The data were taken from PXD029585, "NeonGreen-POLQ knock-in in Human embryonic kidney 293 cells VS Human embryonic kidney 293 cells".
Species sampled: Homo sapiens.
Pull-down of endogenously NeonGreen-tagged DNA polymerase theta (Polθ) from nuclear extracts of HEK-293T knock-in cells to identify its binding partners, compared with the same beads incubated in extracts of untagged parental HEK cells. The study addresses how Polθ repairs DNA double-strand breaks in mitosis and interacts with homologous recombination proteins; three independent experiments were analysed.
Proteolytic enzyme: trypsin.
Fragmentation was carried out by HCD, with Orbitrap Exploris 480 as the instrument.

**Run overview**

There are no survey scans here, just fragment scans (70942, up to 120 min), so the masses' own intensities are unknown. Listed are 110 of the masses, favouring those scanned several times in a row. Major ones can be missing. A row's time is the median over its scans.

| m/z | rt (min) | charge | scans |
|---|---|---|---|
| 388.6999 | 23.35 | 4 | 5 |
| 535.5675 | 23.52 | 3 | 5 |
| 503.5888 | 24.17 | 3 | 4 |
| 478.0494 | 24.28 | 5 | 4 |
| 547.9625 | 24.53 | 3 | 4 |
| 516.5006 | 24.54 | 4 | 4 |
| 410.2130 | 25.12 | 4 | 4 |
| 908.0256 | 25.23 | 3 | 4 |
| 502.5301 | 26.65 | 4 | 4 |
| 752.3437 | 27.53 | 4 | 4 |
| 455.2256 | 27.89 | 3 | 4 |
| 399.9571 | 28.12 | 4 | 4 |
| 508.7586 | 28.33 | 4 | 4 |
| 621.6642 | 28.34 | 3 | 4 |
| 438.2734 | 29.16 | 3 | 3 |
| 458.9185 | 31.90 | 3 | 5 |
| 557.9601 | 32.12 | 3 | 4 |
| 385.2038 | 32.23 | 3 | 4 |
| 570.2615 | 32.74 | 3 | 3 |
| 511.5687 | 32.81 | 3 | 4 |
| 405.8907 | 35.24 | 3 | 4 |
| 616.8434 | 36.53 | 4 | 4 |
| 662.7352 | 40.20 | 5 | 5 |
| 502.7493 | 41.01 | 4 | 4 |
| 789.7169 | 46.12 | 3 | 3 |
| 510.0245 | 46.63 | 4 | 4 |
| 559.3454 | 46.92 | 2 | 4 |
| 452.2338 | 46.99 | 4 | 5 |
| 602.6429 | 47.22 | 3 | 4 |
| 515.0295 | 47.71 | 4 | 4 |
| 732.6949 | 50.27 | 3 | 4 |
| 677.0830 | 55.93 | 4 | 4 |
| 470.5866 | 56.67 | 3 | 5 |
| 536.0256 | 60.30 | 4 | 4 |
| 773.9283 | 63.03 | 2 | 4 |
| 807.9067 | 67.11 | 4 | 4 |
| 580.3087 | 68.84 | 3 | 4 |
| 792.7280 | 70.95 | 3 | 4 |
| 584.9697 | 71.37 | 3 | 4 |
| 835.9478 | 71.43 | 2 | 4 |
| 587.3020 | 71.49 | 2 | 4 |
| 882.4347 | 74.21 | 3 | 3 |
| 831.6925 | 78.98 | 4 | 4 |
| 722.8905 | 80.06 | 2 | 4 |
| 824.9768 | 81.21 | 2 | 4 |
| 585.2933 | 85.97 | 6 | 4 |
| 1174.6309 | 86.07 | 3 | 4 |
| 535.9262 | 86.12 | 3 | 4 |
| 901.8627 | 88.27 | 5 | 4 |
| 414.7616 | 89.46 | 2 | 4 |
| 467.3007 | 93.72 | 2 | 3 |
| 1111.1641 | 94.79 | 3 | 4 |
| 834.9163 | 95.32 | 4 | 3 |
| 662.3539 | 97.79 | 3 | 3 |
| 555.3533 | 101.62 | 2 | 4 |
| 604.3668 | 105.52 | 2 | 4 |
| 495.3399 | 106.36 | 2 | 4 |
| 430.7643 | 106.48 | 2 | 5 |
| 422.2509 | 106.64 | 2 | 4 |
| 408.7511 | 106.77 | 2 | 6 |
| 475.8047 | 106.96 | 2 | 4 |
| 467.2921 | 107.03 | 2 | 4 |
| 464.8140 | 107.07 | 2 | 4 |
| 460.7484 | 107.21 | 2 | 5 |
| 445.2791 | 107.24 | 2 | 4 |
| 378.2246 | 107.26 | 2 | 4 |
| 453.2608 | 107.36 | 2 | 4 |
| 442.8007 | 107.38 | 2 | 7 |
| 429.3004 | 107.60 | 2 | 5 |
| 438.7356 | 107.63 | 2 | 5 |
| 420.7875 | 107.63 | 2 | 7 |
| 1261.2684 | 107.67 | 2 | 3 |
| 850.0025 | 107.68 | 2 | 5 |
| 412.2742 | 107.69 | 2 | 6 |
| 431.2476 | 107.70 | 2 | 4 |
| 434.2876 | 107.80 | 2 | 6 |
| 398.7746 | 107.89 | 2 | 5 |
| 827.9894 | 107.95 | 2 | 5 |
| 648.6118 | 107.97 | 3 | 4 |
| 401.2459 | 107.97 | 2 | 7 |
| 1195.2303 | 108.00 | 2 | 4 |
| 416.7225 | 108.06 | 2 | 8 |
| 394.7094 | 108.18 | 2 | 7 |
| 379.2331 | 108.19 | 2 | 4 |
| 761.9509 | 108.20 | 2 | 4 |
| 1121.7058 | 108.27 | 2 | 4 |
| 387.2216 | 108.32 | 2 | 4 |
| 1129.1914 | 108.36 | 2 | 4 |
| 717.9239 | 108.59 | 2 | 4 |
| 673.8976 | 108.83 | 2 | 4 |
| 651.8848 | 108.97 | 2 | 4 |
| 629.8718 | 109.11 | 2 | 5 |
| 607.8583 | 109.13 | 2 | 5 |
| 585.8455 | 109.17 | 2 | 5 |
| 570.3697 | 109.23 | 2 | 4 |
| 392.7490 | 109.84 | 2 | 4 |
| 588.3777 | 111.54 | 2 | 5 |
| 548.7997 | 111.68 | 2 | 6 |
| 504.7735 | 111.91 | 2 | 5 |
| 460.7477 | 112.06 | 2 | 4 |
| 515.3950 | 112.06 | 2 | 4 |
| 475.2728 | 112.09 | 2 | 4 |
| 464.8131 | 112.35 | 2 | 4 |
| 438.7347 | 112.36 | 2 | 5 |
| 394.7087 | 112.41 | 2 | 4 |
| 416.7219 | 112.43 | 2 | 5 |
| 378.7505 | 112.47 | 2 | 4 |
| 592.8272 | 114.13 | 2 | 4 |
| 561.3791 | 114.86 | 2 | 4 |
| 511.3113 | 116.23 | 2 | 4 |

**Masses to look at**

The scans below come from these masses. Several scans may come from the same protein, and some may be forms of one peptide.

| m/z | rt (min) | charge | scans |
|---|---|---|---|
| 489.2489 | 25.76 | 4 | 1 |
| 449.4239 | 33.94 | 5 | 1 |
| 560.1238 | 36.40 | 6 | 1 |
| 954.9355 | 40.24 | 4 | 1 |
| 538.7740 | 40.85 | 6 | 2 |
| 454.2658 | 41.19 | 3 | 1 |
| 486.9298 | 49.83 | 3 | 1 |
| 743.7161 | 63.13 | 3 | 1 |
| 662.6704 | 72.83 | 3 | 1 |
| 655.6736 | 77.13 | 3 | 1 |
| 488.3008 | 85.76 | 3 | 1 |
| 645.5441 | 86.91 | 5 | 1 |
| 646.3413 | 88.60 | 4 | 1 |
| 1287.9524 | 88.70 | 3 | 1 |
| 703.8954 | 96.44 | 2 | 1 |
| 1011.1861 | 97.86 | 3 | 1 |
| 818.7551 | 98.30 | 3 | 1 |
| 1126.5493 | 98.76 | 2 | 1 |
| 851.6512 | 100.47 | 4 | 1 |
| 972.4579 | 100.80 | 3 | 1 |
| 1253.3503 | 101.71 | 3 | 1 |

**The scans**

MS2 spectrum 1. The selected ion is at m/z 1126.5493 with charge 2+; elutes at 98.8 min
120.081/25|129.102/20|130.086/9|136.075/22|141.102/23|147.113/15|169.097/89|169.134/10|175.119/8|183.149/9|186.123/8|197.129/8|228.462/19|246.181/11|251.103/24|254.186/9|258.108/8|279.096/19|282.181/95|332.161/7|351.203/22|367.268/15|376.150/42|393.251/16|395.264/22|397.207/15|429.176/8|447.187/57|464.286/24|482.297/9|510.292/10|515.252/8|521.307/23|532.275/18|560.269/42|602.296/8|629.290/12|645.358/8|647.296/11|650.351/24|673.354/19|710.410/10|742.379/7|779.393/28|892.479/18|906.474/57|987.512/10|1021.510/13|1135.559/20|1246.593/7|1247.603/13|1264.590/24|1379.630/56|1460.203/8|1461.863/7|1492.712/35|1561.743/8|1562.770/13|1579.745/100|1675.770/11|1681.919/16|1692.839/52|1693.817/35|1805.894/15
Rank 1: DYPALLSLDENELEEQFVK (confidence 99%)
Protein: Mitochondrial translation release factor in rescue (MTRFR, Q9H3J6)
Fragment ions: {"imm F": 120.08, "y1-H2O": 129.10, "y1-NH3": 130.09, "imm Y": 136.08, "internal PA-CO": 141.10, "y1": 147.11, "internal PA": 169.10, "y2": 246.18, "a2": 251.10, "internal EQ": 258.11, "b2": 279.10, "internal PAL": 282.18, "internal YPA": 332.16, "b3": 376.15, "y3": 393.25, "internal PALL": 395.26, "b4-H2O": 429.18, "b4": 447.19, "internal PALLS": 482.30, "y4": 521.31, "a5": 532.28, "b5": 560.27, "a6": 645.36, "y5": 650.35, "b6": 673.35, "b7-H2O": 742.38, "y6": 779.39, "y7": 892.48, "y17 2+": 987.51, "y8": 1021.51, "y9": 1135.56, "y10-H2O": 1246.59, "y11": 1379.63, "y12": 1492.71, "y13-H2O": 1561.74, "y13": 1579.75, "y14": 1692.84}

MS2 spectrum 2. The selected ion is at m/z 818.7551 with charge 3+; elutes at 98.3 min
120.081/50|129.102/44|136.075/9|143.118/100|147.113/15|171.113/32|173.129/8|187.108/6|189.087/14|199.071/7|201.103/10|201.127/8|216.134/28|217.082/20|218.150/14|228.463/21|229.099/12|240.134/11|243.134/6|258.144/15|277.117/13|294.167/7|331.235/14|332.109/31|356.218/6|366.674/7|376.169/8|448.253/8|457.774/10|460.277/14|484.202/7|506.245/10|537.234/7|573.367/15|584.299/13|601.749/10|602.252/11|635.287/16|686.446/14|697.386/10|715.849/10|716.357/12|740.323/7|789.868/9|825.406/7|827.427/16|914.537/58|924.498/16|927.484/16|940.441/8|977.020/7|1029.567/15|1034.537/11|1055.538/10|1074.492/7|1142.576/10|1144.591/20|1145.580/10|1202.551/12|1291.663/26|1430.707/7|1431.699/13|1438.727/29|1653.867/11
Rank 1: GLSEDVSISKFFDDPMLLELAK (confidence 99%)
Protein: 116 kDa U5 small nuclear ribonucleoprotein component (EFTUD2, Q15029)
Fragment ions: {"imm F": 120.08, "y1-H2O": 129.10, "a2": 143.12, "y1": 147.11, "b2": 171.11, "internal VS": 187.11, "internal SE-CO": 189.09, "internal SE-H2O": 199.07, "internal SK": 216.13, "internal SE": 217.08, "y2": 218.15, "internal PM": 229.10, "b3-H2O": 240.13, "internal LE": 243.13, "b3": 258.14, "y3": 331.24, "internal SED": 332.11, "internal LLE": 356.22, "y8 2+": 457.77, "y4": 460.28, "b5-H2O": 484.20, "y5": 573.37, "y6": 686.45, "y14 2+": 827.43, "y8": 914.54, "y16 2+": 927.48, "y17 2+": 977.02, "y9": 1029.57, "y18 2+": 1034.54, "y20 2+": 1142.58, "y10": 1144.59, "b11-H2O": 1145.58, "y11": 1291.66, "y12": 1438.73, "y14": 1653.87}
Further peaks fit a co-eluting peptide: RHPDEPPEDEVFELFPMFMGGLLSAHNR, charge 4, m/z 817.64; its peaks: b2 294.17, b4 506.25, b5 635.29, y9 924.50, y10 1055.54, y13 1430.71

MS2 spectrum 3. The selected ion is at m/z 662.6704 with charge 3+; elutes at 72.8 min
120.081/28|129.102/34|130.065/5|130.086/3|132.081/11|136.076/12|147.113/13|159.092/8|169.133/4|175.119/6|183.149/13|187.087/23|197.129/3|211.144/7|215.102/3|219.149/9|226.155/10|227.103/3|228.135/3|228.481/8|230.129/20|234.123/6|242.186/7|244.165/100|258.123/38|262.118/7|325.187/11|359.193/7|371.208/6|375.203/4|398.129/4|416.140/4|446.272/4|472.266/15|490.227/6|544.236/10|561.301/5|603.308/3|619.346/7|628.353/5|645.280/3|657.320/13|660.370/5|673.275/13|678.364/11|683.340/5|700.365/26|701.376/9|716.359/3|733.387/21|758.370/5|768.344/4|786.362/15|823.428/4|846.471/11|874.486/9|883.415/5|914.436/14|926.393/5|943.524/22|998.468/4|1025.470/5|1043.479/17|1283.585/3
Rank 1: AWLKEGGGDEPLNFLDPK (confidence 99%)
Protein: RRP12-like protein (RRP12, Q5JTH9)
Fragment ions: {"imm F": 120.08, "y1-H2O": 129.10, "y1-NH3": 130.09, "y1": 147.11, "imm W": 159.09, "internal PL-CO": 183.15, "internal PL": 211.14, "y2-H2O": 226.16, "internal EP": 227.10, "internal LN": 228.14, "a2": 230.13, "internal NF-CO": 234.12, "internal LK": 242.19, "y2": 244.17, "b2": 258.12, "internal NF": 262.12, "internal PLN": 325.19, "y3": 359.19, "b3": 371.21, "internal LNF": 375.20, "y8 2+": 472.27, "internal NFLD": 490.23, "y5": 619.35, "internal PLNFLD": 700.37, "y6-NH3": 716.36, "y6": 733.39, "y7": 846.47, "b9": 914.44, "y8": 943.52, "b10-H2O": 1025.47, "b10": 1043.48}

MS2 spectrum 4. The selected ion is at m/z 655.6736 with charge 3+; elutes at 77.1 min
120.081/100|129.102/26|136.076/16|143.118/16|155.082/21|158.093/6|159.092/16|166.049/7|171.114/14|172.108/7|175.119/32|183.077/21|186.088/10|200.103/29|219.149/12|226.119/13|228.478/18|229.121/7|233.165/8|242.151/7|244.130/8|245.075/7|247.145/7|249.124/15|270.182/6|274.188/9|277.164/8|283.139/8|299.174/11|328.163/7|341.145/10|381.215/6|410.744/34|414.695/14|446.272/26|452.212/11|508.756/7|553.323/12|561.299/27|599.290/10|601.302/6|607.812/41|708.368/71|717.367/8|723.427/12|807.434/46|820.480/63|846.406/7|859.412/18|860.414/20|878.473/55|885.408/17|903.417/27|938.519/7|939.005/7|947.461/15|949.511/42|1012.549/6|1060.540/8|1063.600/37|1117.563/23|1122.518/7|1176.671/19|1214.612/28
Rank 1: QAGATTASTGGLAAVFDTVAR (confidence 98%)
Protein: Isoform 2 of Phosphatidylinositol N-acetylglucosaminyltransferase subunit Q (PIGQ, Q9BRB3-2) (or a close relative)
Fragment ions: {"imm F": 120.08, "internal GL-CO": 143.12, "y1-NH3": 158.09, "internal GL": 171.11, "a2": 172.11, "y1": 175.12, "b2-NH3": 183.08, "b2": 200.10, "internal VF-CO": 219.15, "internal GLA": 242.15, "internal VF": 247.15, "internal GGLA": 299.17, "b4": 328.16, "y4": 446.27, "y5": 561.30, "y6": 708.37, "y7": 807.43, "y8": 878.47, "b11-H2O": 885.41, "b11": 903.42, "y9": 949.51}
Further peaks fit a co-eluting peptide: AQQGIVFLDEVDKIGSVPGIHQLR, charge 4, m/z 655.61; its peaks: y4 553.32, y6 723.43, y7 820.48, y10 1063.60

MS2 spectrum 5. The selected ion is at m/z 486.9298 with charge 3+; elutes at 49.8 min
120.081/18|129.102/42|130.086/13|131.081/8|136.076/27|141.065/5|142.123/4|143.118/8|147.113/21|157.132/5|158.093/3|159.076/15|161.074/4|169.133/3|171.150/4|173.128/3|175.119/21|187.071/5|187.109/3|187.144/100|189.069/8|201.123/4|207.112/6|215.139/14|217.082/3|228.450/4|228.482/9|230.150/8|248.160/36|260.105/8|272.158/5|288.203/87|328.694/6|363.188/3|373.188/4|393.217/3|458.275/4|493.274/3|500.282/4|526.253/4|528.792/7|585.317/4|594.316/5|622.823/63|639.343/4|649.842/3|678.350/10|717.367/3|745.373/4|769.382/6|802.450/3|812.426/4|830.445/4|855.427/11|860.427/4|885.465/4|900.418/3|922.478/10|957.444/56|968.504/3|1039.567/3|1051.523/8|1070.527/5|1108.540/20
Rank 1: TLGMAISERPDLR (confidence 99%)
Protein: RRP12-like protein (RRP12, Q5JTH9)
Fragment ions: {"y1-NH3": 158.09, "internal GM-CO": 161.07, "internal IS-CO": 173.13, "y1": 175.12, "a2": 187.14, "internal GM": 189.07, "internal IS": 201.12, "b2": 215.14, "internal SE": 217.08, "internal GMA": 260.11, "b3": 272.16, "y2": 288.20, "y5 2+": 328.69, "internal LGMA": 373.19, "y6 2+": 393.22, "y8 2+": 493.27, "y4": 500.28, "y9 2+": 528.79, "y10 2+": 594.32, "y11 2+": 622.82, "y7-NH3": 855.43}

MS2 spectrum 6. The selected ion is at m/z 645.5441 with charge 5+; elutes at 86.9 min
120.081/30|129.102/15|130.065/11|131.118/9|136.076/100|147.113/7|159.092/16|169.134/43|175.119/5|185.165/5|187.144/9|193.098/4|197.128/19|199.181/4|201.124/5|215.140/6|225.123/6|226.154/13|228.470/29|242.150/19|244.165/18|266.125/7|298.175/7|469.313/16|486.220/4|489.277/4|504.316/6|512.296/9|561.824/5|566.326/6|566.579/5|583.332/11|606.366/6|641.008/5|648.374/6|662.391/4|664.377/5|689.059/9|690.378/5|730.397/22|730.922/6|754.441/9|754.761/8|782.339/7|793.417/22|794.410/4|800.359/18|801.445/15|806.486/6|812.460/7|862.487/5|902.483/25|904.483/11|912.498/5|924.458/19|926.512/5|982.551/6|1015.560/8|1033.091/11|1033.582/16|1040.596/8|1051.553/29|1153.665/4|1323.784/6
Rank 1: QDLEAWGYPVTLQVYHGLLSFTVHPKPK (confidence 95%)
Protein: RRP12-like protein (RRP12, Q5JTH9)
Fragment ions: {"imm F": 120.08, "y1-H2O": 129.10, "imm Y": 136.08, "y1": 147.11, "imm W": 159.09, "y2-H2O": 226.15, "y2": 244.17, "internal PVT": 298.18, "y4": 469.31, "b4": 486.22, "y5": 606.37, "y12 2+": 662.39, "y18 3+": 689.06, "y13 2+": 730.92, "y20 3+": 754.44, "b7-H2O": 782.34, "b7": 800.36, "y7": 806.49, "y14 2+": 812.46, "y17 2+": 982.55, "y18 2+": 1033.09, "y9": 1040.60, "y10": 1153.67, "y12": 1323.78}

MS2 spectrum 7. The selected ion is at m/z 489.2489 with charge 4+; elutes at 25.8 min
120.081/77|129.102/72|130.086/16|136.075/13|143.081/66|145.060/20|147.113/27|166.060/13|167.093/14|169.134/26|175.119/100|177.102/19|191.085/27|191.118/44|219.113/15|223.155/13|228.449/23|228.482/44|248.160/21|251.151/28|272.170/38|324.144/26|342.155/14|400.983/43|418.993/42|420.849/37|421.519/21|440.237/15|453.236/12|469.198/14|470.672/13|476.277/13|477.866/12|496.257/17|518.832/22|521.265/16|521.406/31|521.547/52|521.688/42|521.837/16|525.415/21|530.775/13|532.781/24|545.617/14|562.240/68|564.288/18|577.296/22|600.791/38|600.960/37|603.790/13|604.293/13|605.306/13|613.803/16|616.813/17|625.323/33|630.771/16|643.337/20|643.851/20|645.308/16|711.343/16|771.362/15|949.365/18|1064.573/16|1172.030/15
Rank 1: GSPVHIHPSSALHEQETK (confidence 90%)
Protein: Probable ATP-dependent RNA helicase DHX40 (DHX40, Q8IX18)
Fragment ions: {"y1-H2O": 129.10, "y1-NH3": 130.09, "b2": 145.06, "y1": 147.11, "y2": 248.16, "y16 4+": 453.24, "y11 2+": 613.80, "y6": 771.36}

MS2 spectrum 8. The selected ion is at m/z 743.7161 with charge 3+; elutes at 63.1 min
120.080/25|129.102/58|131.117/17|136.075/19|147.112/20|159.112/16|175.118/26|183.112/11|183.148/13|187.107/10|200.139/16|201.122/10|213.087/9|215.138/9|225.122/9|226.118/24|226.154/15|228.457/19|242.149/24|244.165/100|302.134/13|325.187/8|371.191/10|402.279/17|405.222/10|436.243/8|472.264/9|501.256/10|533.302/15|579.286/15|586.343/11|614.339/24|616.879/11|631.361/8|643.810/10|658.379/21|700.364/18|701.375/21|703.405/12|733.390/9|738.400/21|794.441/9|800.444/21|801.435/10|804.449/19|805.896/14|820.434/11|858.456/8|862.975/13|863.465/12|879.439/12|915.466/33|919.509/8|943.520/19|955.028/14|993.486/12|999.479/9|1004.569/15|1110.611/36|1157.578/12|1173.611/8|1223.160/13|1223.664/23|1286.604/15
Compared with scan 3, this peptide measures about 243.14 Da heavier. Shared peaks include that scan's y1, y2, y6, y8 and y8 2+. Shifted by that mass: that scan's b2 to 501.26 (b4 here), b3 to 614.34 (b5 here), b10 to 1286.60 (b12 here).
Rank 1: SRAWLKEGGGDEPLNFLDPK (confidence 99%)
Protein: RRP12-like protein (RRP12, Q5JTH9)
Fragment ions: {"imm F": 120.08, "y1-H2O": 129.10, "y1": 147.11, "y2-H2O": 226.15, "y2": 244.17, "internal PLN": 325.19, "b7 2+": 436.24, "y8 2+": 472.26, "b4": 501.26, "b11 2+": 579.29, "a5": 586.34, "b5": 614.34, "b12 2+": 643.81, "internal PLNFLD": 700.36, "y6": 733.39, "b15 2+": 805.90, "b16 2+": 879.44, "y8": 943.52, "b18 2+": 993.49, "b12": 1286.60}

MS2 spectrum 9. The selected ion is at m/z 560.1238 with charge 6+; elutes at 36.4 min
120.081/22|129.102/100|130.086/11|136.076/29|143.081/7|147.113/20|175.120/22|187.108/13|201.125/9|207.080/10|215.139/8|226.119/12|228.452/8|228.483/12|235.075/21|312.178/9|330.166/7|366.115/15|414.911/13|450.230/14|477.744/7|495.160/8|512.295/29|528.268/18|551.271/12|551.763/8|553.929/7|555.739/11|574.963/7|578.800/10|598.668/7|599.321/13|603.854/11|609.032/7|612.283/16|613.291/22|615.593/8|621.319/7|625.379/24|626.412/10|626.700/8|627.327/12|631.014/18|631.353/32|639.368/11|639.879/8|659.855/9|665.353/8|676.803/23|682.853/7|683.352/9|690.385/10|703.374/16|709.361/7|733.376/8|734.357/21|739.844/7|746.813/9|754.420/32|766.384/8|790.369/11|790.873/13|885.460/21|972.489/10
Rank 1: HQKEAEEEELEIPPQYQAGGSGIHRPVAKK (confidence 90%)
Protein: RRP12-like protein (RRP12, Q5JTH9)
Fragment ions: {"y1-H2O": 129.10, "y1-NH3": 130.09, "imm Y": 136.08, "y1": 147.11, "b14 3+": 553.93, "b9 2+": 555.74, "y17 3+": 598.67, "y12 2+": 603.85, "b10 2+": 612.28, "y18 3+": 631.01, "y18 3+ M+1": 631.35, "y13 2+": 639.37, "b11 2+": 676.80}
Further peaks fit a co-eluting peptide: M[+15.9949]SMEISIHR, charge 2, m/z 560.27; its peaks: y1 175.12, b2 235.08, y2 312.18, b3 366.12, b4 495.16, y4 512.30, y5 625.38, y6 754.42, y7 885.46, y8 972.49

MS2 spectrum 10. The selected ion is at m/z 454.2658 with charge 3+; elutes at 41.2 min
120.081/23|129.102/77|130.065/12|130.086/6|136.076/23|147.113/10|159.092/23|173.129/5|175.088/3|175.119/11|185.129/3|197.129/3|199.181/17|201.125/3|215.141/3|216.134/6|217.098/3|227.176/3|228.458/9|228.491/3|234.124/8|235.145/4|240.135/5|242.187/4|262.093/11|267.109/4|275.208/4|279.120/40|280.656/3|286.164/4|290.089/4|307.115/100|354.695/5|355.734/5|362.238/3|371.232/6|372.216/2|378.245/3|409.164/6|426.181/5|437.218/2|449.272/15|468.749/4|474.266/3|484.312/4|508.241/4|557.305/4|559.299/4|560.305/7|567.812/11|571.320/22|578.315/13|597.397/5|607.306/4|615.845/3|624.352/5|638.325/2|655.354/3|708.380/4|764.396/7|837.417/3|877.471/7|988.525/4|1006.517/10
Rank 1: LLKELWESSKK (confidence 99%)
Protein: Mitochondrial translation release factor in rescue (MTRFR, Q9H3J6)
Fragment ions: {"y1-H2O": 129.10, "y1-NH3": 130.09, "y1": 147.11, "imm W": 159.09, "a2": 199.18, "y4-H2O 2+": 216.13, "b2": 227.18, "y2": 275.21, "y5-H2O 2+": 280.66, "y3": 362.24, "internal LKE": 371.23, "y4": 449.27, "b4": 484.31, "internal KELW": 557.31, "y9-NH3 2+": 559.30, "y5-H2O": 560.31, "y9 2+": 567.81, "y5": 578.32, "b5": 597.40, "y10-NH3 2+": 615.85, "y10 2+": 624.35, "y6": 764.40, "y7": 877.47, "y8": 1006.52}

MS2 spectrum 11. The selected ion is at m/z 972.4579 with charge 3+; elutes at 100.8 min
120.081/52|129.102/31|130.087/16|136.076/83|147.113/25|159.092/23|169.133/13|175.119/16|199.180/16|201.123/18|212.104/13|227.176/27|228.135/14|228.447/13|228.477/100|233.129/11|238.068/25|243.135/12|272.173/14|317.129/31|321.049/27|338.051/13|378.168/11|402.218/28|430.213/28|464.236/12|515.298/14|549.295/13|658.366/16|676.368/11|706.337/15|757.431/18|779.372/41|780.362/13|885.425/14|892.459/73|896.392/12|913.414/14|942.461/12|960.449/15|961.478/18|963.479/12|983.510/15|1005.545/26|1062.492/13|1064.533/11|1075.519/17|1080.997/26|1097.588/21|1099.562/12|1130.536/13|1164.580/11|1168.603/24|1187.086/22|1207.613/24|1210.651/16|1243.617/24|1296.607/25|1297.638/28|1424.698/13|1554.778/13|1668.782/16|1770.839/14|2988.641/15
Rank 1: TSSFTFQNPYSDEIEYIICTNTNVK with an M+1 precursor (confidence 90%)
Protein: Aryl hydrocarbon receptor nuclear translocator (ARNT, P27540) (or a close relative)
Fragment ions: {"imm F": 120.08, "y1-H2O": 129.10, "y1-NH3": 130.09, "imm Y": 136.08, "y1": 147.11, "y6": 676.37, "y7": 779.37, "y8": 892.46, "b8-NH3": 896.39, "b8": 913.41, "y9": 1005.55, "y10": 1168.60, "y11": 1297.64}

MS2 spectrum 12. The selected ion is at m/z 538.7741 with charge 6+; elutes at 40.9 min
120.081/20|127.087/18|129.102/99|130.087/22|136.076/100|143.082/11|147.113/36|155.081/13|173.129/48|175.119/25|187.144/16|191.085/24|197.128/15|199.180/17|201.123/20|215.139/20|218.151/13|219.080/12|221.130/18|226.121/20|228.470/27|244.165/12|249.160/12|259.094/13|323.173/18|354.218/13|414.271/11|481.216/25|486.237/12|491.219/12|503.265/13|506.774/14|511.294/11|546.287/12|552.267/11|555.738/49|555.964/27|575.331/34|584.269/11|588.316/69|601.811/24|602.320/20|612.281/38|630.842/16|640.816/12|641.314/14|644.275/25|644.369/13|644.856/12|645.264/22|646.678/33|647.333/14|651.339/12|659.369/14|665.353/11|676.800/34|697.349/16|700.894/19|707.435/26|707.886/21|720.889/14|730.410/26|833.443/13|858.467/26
Against scan 9, this peptide measures about 128.10 Da lighter. The peaks in common include that scan's b9 2+, b10 2+, b11 2+ and y1. Shifted by that mass, divided by the ion's charge: that scan's y13 2+ to 575.33 (y12 2+ here), y17 3+ to 555.96 (y16 3+ here), y18 3+ to 588.32 (y17 3+ here).
Rank 1: HQKEAEEEELEIPPQYQAGGSGIHRPVAK (confidence 90%)
Protein: RRP12-like protein (RRP12, Q5JTH9)
Fragment ions: {"y1-H2O": 129.10, "y1-NH3": 130.09, "imm Y": 136.08, "y1": 147.11, "y2-NH3": 201.12, "y2": 218.15, "internal PPQ": 323.17, "y6 2+": 354.22, "y4": 414.27, "internal PPQY": 486.24, "b8 2+": 491.22, "y10 2+": 511.29, "b9 2+": 555.74, "y16 3+": 555.96, "y12 2+": 575.33, "y17 3+": 588.32, "b10 2+": 612.28, "y13-NH3 2+": 630.84, "b11 2+": 676.80, "y6": 707.44, "y14 2+": 720.89, "y16 2+": 833.44}

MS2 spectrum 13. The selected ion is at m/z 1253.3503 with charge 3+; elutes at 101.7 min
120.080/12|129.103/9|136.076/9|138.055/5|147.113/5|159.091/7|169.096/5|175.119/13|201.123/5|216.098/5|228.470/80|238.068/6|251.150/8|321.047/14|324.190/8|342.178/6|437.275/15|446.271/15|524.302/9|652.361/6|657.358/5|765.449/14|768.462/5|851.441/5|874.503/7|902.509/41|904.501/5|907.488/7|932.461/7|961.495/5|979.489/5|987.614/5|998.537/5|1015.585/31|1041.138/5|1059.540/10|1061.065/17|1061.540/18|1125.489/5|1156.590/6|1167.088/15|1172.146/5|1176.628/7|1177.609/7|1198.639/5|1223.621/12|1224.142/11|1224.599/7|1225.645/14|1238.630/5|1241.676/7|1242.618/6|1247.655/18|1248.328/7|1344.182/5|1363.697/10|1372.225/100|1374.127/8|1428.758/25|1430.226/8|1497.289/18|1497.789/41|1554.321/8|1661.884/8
Rank 1: [-17.0265]-QVLLSQLHLPTVLPDRQAGATTASTGGLAAVFDTVAR (confidence 90%)
Protein: Isoform 2 of Phosphatidylinositol N-acetylglucosaminyltransferase subunit Q (PIGQ, Q9BRB3-2) (or a close relative)
Fragment ions: {"imm F": 120.08, "y1": 175.12, "internal LS": 201.12, "internal SQ": 216.10, "internal LH": 251.15, "b3": 324.19, "b4": 437.28, "y4": 446.27, "b5": 524.30, "b6": 652.36, "b7": 765.45, "b8": 902.51, "b9": 1015.59, "y22 2+": 1061.07, "y24 2+": 1167.09, "y12": 1176.63, "y25 2+": 1223.62, "prec-NH3 3+": 1247.66, "y28-NH3 2+": 1363.70, "y28 2+": 1372.23, "y29 2+": 1428.76, "y30 2+": 1497.29, "y30 2+ M+1": 1497.79}

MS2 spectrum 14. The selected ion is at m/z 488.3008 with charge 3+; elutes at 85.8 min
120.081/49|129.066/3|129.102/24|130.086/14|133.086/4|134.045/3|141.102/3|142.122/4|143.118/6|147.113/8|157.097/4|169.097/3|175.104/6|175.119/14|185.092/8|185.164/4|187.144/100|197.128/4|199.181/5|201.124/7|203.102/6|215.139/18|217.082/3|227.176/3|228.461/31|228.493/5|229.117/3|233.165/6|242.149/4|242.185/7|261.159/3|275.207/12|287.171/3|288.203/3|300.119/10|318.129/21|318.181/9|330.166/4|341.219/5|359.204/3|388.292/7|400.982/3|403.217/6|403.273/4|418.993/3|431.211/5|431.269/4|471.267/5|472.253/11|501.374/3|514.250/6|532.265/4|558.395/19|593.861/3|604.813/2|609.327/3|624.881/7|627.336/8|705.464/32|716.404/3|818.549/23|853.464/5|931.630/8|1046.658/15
Rank 1: TLTTDILFGLLKK (confidence 99%)
Protein: Probable ATP-dependent RNA helicase DHX40 (DHX40, Q8IX18)
Fragment ions: {"imm F": 120.08, "y1-H2O": 129.10, "y1-NH3": 130.09, "y1": 147.11, "internal TT-H2O": 185.09, "a2": 187.14, "b2-H2O": 197.13, "internal IL-CO": 199.18, "internal DI-CO": 201.12, "internal TT": 203.10, "b2": 215.14, "internal TD": 217.08, "internal IL": 227.18, "internal DI": 229.12, "internal LF-CO": 233.17, "internal LK": 242.19, "internal LF": 261.16, "y2": 275.21, "internal TTD-H2O": 300.12, "internal TTD": 318.13, "internal LFG": 318.18, "internal TDI": 330.17, "y3": 388.29, "internal LTTD": 431.21, "y4": 501.37, "b5-H2O": 514.25, "b5": 532.27, "y5": 558.40, "y11 2+": 624.88, "b6-H2O": 627.34, "y6": 705.46, "y7": 818.55, "y8": 931.63, "y9": 1046.66}

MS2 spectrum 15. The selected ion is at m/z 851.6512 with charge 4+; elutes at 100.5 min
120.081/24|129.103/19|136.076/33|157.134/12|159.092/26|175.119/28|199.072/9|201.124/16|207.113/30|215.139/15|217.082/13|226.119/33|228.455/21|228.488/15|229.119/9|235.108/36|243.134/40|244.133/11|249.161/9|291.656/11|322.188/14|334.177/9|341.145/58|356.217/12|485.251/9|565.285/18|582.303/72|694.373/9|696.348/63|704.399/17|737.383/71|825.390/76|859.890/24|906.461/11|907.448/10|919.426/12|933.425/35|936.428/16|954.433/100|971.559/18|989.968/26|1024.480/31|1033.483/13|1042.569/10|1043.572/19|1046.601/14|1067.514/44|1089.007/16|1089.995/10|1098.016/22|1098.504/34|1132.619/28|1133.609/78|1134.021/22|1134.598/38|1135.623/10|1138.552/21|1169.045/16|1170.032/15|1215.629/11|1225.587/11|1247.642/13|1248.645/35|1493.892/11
Rank 1: SFLDKLSDYYYHADFLSEAALEENPYFR (confidence 99%)
Protein: Oxysterol-binding protein-related protein 8 (OSBPL8, Q9BZF1)
Fragment ions: {"imm F": 120.08, "imm Y": 136.08, "y1": 175.12, "internal SE-H2O": 199.07, "internal LS": 201.12, "a2": 207.11, "internal LE-CO": 215.14, "internal SE": 217.08, "internal LD": 229.12, "b2": 235.11, "internal LE": 243.13, "y4 2+": 291.66, "y2": 322.19, "internal ENP": 341.15, "y3": 485.25, "y4": 582.30, "y5": 696.35, "b6": 704.40, "y6": 825.39, "b14 2+": 859.89, "b8": 906.46, "b15 2+": 933.43, "y7": 954.43, "b16 2+": 989.97, "b17-H2O 2+": 1024.48, "b17 2+": 1033.48, "y8": 1067.51, "b18-H2O 2+": 1089.01, "y9": 1138.55, "b20 2+": 1169.05, "b21 2+": 1225.59}

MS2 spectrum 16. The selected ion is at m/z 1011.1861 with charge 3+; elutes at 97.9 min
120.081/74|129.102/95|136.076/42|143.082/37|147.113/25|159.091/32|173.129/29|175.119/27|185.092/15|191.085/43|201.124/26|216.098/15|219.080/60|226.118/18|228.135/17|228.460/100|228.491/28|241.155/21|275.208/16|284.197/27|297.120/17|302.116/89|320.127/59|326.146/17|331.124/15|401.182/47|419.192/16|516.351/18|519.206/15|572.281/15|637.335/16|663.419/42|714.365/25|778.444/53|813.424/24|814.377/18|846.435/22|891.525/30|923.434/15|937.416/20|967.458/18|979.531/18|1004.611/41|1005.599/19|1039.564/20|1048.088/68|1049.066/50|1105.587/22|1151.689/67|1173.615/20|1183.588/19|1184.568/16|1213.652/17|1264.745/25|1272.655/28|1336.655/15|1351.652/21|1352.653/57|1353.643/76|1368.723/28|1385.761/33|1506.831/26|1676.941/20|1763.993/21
Rank 1: SMTVSTSQDPSFSGLNQLFLIDFGLAKK (confidence 99%)
Protein: Isoform 2 of Casein kinase I isoform alpha (CSNK1A1, P48729-2)
Fragment ions: {"imm F": 120.08, "y1-H2O": 129.10, "y1": 147.11, "internal TV-CO": 173.13, "internal PS": 185.09, "a2": 191.09, "internal TV": 201.12, "internal SQ": 216.10, "b2": 219.08, "internal LN": 228.14, "y2": 275.21, "b3-H2O": 302.12, "b3": 320.13, "internal SQD": 331.12, "b4-H2O": 401.18, "b4": 419.19, "y5": 516.35, "y6": 663.42, "y7": 778.44, "y8": 891.53, "y9": 1004.61, "y19-NH3 2+": 1039.56, "y19 2+": 1048.09, "y20 2+": 1105.59, "y10": 1151.69, "y11": 1264.75, "y15": 1676.94, "y16": 1763.99}

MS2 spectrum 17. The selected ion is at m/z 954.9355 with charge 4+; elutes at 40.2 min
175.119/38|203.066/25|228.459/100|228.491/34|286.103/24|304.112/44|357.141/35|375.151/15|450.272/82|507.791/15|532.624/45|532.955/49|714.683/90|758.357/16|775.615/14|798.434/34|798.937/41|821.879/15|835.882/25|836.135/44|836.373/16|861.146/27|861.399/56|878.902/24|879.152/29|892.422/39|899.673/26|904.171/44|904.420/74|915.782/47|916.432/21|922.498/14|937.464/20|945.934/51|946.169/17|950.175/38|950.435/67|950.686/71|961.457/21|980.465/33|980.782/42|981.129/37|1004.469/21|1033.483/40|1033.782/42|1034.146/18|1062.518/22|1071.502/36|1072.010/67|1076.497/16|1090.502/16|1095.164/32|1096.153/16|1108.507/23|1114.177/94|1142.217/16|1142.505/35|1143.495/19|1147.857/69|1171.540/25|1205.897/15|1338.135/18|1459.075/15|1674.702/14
Rank 1: SDTATGGESAGHATSSQEPSGCSDQRPAEDLNIRVER with an M+1 precursor (confidence 75%) / SDTATGGESAGHATSSQEPSGCSDQ[+0.9840]RPAEDLNIRVER (confidence 10%)
A deamidated peptide is hard to tell from a heavier isotope of the unmodified one.
Protein: UBX domain-containing protein 4 (UBXN4, Q92575)
Fragment ions under the best match: {"y1": 175.12, "b2": 203.07, "b3-H2O": 286.10, "b3": 304.11, "b4-H2O": 357.14, "b4": 375.15, "y7 2+": 450.27, "y8 2+": 507.79, "y13 3+": 532.62, "y13 3+ M+1": 532.96, "y19 3+": 714.68, "y13 2+": 798.43, "y13 2+ M+1": 798.94, "y34 4+": 878.90, "y34 4+ M+1": 879.15, "y35 4+": 904.17, "y35 4+ M+1": 904.42, "y25 3+": 915.78, "prec-H2O 4+": 950.18, "prec-NH3 4+": 950.44, "prec-NH3 4+ M+1": 950.69, "y26 3+": 961.46, "y27 3+": 980.47, "y19-H2O 2+": 1062.52, "y19 2+": 1071.50, "y19 2+ M+1": 1072.01, "y31 3+": 1095.16, "y32 3+": 1114.18, "y33 3+": 1147.86, "b35 3+": 1171.54, "b30 2+": 1459.08, "b18": 1674.70}

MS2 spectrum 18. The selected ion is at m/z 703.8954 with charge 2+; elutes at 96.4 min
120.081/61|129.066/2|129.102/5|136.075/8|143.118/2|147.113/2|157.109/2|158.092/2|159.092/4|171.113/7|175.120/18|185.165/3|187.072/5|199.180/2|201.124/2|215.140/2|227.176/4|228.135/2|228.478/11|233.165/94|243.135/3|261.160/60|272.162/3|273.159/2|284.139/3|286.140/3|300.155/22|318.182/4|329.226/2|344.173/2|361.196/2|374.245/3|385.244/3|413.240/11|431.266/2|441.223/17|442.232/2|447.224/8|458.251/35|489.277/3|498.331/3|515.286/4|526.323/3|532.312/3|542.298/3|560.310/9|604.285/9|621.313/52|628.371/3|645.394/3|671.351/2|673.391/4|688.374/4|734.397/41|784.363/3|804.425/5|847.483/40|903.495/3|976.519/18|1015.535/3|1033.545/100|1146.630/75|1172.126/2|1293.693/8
Rank 1: LFLGELIYPWR (confidence 99%)
Protein: Isoform 2 of Phosphatidylinositol N-acetylglucosaminyltransferase subunit Q (PIGQ, Q9BRB3-2)
Fragment ions: {"imm F": 120.08, "imm Y": 136.08, "internal LG-CO": 143.12, "y1-H2O": 157.11, "y1-NH3": 158.09, "imm W": 159.09, "internal LG": 171.11, "y1": 175.12, "internal GE": 187.07, "internal LI-CO": 199.18, "internal EL-CO": 215.14, "internal LI": 227.18, "a2": 233.17, "internal EL": 243.14, "b2": 261.16, "internal PW": 284.14, "internal LGE": 300.16, "internal FLG": 318.18, "y2-NH3": 344.17, "y2": 361.20, "b3": 374.25, "internal LGEL": 413.24, "b4": 431.27, "y3-NH3": 441.22, "internal FLGE": 447.22, "y3": 458.25, "a5": 532.31, "b5-H2O": 542.30, "b5": 560.31, "y4-NH3": 604.29, "y4": 621.31, "a6": 645.39, "b6": 673.39, "y5": 734.40, "y6": 847.48, "y7": 976.52, "y8-H2O": 1015.54, "y8": 1033.55, "y9": 1146.63, "y10": 1293.69}

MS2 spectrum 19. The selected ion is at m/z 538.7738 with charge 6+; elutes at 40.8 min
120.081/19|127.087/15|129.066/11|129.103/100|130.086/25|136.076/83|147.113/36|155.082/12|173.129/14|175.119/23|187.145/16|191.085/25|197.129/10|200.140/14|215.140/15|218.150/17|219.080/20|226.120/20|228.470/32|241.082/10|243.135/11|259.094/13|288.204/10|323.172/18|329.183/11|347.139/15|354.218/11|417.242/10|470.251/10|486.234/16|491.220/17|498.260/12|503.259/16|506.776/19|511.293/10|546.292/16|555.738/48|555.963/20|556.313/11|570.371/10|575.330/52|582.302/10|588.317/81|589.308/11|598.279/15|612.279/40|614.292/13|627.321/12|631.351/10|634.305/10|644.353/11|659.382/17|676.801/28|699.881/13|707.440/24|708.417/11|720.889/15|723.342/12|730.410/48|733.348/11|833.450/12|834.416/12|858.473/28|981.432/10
Same precursor as scan 12 and at about the same time. The peaks in common include scan 12's y6, y6 2+, y10 2+, y12 2+, y14 2+, y16 2+, y16 3+ and y17 3+.
Rank 1: HQKEAEEEELEIPPQYQAGGSGIHRPVAK (confidence 99%)
Protein: RRP12-like protein (RRP12, Q5JTH9)
Fragment ions: {"internal AG": 129.07, "y1-H2O": 129.10, "y1-NH3": 130.09, "imm Y": 136.08, "y1": 147.11, "internal PV": 197.13, "y2-H2O": 200.14, "internal EL-CO": 215.14, "y2": 218.15, "internal PQ": 226.12, "internal EE-H2O": 241.08, "internal EL": 243.14, "internal EE": 259.09, "internal PPQ": 323.17, "internal KEA": 329.18, "y6 2+": 354.22, "internal PPQY": 486.23, "b8 2+": 491.22, "y10 2+": 511.29, "b9 2+": 555.74, "y16 3+": 555.96, "y5": 570.37, "y12 2+": 575.33, "y17 3+": 588.32, "b10 2+": 612.28, "internal PPQYQ": 614.29, "b11 2+": 676.80, "y6": 707.44, "y14 2+": 720.89, "b6": 723.34, "b12 2+": 733.35, "y16 2+": 833.45, "b8": 981.43}

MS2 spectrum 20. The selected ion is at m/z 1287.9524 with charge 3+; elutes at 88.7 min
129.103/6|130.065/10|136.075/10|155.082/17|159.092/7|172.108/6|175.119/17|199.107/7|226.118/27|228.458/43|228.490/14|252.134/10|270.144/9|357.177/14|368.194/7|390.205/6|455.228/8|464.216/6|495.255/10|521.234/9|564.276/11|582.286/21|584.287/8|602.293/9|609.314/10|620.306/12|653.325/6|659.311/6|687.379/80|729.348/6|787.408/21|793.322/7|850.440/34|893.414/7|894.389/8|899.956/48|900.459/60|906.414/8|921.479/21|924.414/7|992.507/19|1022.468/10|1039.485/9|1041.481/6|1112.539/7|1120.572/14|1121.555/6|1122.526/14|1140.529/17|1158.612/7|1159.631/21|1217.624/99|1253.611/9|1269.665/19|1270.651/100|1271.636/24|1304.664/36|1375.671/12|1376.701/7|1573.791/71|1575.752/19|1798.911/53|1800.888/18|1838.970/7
Rank 1: TSQFGVGSFQTPSSFSSMSLPGAPTASPGAAAYPSLTNR (confidence 90%)
Protein: Aryl hydrocarbon receptor nuclear translocator (ARNT, P27540)
Fragment ions: {"imm Y": 136.08, "internal PG": 155.08, "y1": 175.12, "internal TP": 199.11, "internal PGA": 226.12, "internal APT-H2O": 252.13, "internal APT": 270.14, "internal PTAS": 357.18, "internal PGAAA": 368.19, "y3": 390.21, "b4": 464.22, "internal PGAPTA": 495.26, "b5": 521.23, "b6-H2O": 602.29, "y12 2+": 609.31, "b6": 620.31, "b7-H2O": 659.31, "y6": 687.38, "y16 2+": 787.41, "y7": 850.44, "b9-H2O": 893.41, "b9-NH3": 894.39, "y19 2+": 899.96, "y19 2+ M+1": 900.46, "y8": 921.48, "y9": 992.51, "b10-NH3": 1022.47, "b10": 1039.49, "a11": 1112.54, "y11": 1120.57, "b11-H2O": 1122.53, "b11": 1140.53, "y12": 1217.62, "y13": 1304.66, "y14": 1375.67, "y16": 1573.79, "y19": 1798.91}

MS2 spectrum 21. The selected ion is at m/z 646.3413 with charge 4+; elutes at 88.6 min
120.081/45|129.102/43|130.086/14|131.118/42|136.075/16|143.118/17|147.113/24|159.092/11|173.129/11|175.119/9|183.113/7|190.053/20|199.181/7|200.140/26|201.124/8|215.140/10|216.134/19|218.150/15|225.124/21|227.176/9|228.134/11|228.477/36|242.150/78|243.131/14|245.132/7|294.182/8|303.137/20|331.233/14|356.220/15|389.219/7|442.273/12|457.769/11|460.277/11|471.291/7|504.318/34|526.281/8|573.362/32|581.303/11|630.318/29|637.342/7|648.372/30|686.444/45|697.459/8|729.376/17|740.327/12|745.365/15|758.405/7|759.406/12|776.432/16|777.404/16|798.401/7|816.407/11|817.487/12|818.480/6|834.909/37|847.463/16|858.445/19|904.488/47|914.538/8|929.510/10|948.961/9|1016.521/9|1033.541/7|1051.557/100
Against scan 2, this peptide measures about 128.09 Da heavier. The peaks in common include scan 2's y1, y2, y3, y4, y5, y6, y8 and y8 2+.
Rank 1: KGLSEDVSISKFFDDPMLLELAK (confidence 99%)
Protein: 116 kDa U5 small nuclear ribonucleoprotein component (EFTUD2, Q15029)
Fragment ions: {"imm F": 120.08, "y1-H2O": 129.10, "y1-NH3": 130.09, "y1": 147.11, "y2-H2O": 200.14, "y2-NH3": 201.12, "y2": 218.15, "y3": 331.23, "internal LLE": 356.22, "y4-H2O": 442.27, "y8 2+": 457.77, "y4": 460.28, "y5": 573.36, "b6": 630.32, "b12-H2O 2+": 637.34, "y6": 686.44, "b7": 729.38, "b14 2+": 777.40, "b8-H2O": 798.40, "b8": 816.41, "y7": 817.49, "b15 2+": 834.91, "y8": 914.54, "b9": 929.51, "b17 2+": 948.96, "b10": 1016.52}

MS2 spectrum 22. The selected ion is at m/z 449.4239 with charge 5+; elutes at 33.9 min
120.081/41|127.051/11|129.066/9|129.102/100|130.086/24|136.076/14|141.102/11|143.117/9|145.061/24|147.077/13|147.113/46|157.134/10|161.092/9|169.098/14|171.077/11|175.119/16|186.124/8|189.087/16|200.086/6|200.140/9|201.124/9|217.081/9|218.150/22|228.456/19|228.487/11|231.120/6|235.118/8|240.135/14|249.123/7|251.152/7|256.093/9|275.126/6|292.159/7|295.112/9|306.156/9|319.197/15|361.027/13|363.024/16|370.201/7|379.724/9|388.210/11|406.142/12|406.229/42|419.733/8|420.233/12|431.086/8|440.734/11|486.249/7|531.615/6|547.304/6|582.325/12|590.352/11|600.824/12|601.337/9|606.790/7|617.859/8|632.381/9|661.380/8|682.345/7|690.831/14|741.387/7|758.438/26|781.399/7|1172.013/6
Rank 1: GSEFM[+15.9949]FEKAPAHHPAAISTAK (confidence 90%)
Protein: RRP12-like protein (RRP12, Q5JTH9)
Fragment ions: {"imm F": 120.08, "b2-H2O": 127.05, "y1-H2O": 129.10, "y1-NH3": 130.09, "b2": 145.06, "y1": 147.11, "y2-H2O": 200.14, "y2-NH3": 201.12, "y2": 218.15, "internal APA": 240.14, "y5-H2O 2+": 251.15, "b3-H2O": 256.09, "internal PAH": 306.16, "y3": 319.20, "y8 2+": 379.72, "y4": 406.23, "y6": 590.35, "y12 2+": 600.82, "y7": 661.38, "y8": 758.44}

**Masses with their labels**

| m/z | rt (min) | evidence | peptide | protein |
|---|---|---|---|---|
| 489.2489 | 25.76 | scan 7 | GSPVHIHPSSALHEQETK | DHX40 |
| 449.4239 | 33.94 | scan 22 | GSEFM[+15.9949]FEKAPAHHPAAISTAK | RRP12 |
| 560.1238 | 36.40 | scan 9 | HQKEAEEEELEIPPQYQAGGSGIHRPVAKK | RRP12 |
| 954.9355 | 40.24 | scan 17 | SDTATGGESAGHATSSQEPSGCSDQRPAEDLNIRVER with an M+1 precursor (uncertain) | UBXN4 |
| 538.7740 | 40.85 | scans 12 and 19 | HQKEAEEEELEIPPQYQAGGSGIHRPVAK | RRP12 |
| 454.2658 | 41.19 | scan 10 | LLKELWESSKK | MTRFR |
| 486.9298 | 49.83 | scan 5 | TLGMAISERPDLR | RRP12 |
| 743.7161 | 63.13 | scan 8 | SRAWLKEGGGDEPLNFLDPK | RRP12 |
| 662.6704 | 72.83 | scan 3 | AWLKEGGGDEPLNFLDPK | RRP12 |
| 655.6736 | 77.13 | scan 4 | QAGATTASTGGLAAVFDTVAR | PIGQ (or a close relative) |
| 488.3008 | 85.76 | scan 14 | TLTTDILFGLLKK | DHX40 |
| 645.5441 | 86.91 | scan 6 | QDLEAWGYPVTLQVYHGLLSFTVHPKPK | RRP12 |
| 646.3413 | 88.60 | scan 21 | KGLSEDVSISKFFDDPMLLELAK | EFTUD2 |
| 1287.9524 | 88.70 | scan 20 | TSQFGVGSFQTPSSFSSMSLPGAPTASPGAAAYPSLTNR | ARNT |
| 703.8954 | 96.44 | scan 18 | LFLGELIYPWR | PIGQ |
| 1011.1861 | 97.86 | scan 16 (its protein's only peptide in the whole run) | SMTVSTSQDPSFSGLNQLFLIDFGLAKK | CSNK1A1 (rests on one peptide) |
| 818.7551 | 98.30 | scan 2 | GLSEDVSISKFFDDPMLLELAK | EFTUD2 |
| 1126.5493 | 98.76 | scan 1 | DYPALLSLDENELEEQFVK | MTRFR |
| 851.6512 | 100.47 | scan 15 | SFLDKLSDYYYHADFLSEAALEENPYFR | OSBPL8 |
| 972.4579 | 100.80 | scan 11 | TSSFTFQNPYSDEIEYIICTNTNVK with an M+1 precursor | ARNT (or a close relative) |
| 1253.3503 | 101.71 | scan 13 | [-17.0265]-QVLLSQLHLPTVLPDRQAGATTASTGGLAAVFDTVAR | PIGQ (or a close relative) |

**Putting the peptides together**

- Scans 1 and 10: 2 peptides of Mitochondrial translation release factor in rescue (MTRFR, Q9H3J6). These scans cover residues 48-66 and 154-164 of its 166 residues.
- Scans 2 and 21: 2 peptides of 116 kDa U5 small nuclear ribonucleoprotein component (EFTUD2, Q15029). These scans cover residues 941-963 of its 972 residues.
- Scans 3, 5, 6, 8, 9, 12, 19 and 22: 7 peptides of RRP12-like protein (RRP12, Q5JTH9). These scans cover residues 224-251, 266-286, 646-658, 1105-1124 and 1197-1226 of its 1297 residues.
- Scans 4, 13 and 18: 3 peptides of Isoform 2 of Phosphatidylinositol N-acetylglucosaminyltransferase subunit Q (PIGQ, Q9BRB3-2). These scans cover residues 135-171 and 564-574 of its 581 residues. 2 of the peptides could also come from a close relative.
- Scans 7 and 14: 2 peptides of Probable ATP-dependent RNA helicase DHX40 (DHX40, Q8IX18). These scans cover residues 179-191 and 647-664 of its 779 residues.
- Scans 11 and 20: 2 peptides of Aryl hydrocarbon receptor nuclear translocator (ARNT, P27540). These scans cover residues 441-465 and 662-700 of its 789 residues. 1 of the peptides could also come from a close relative.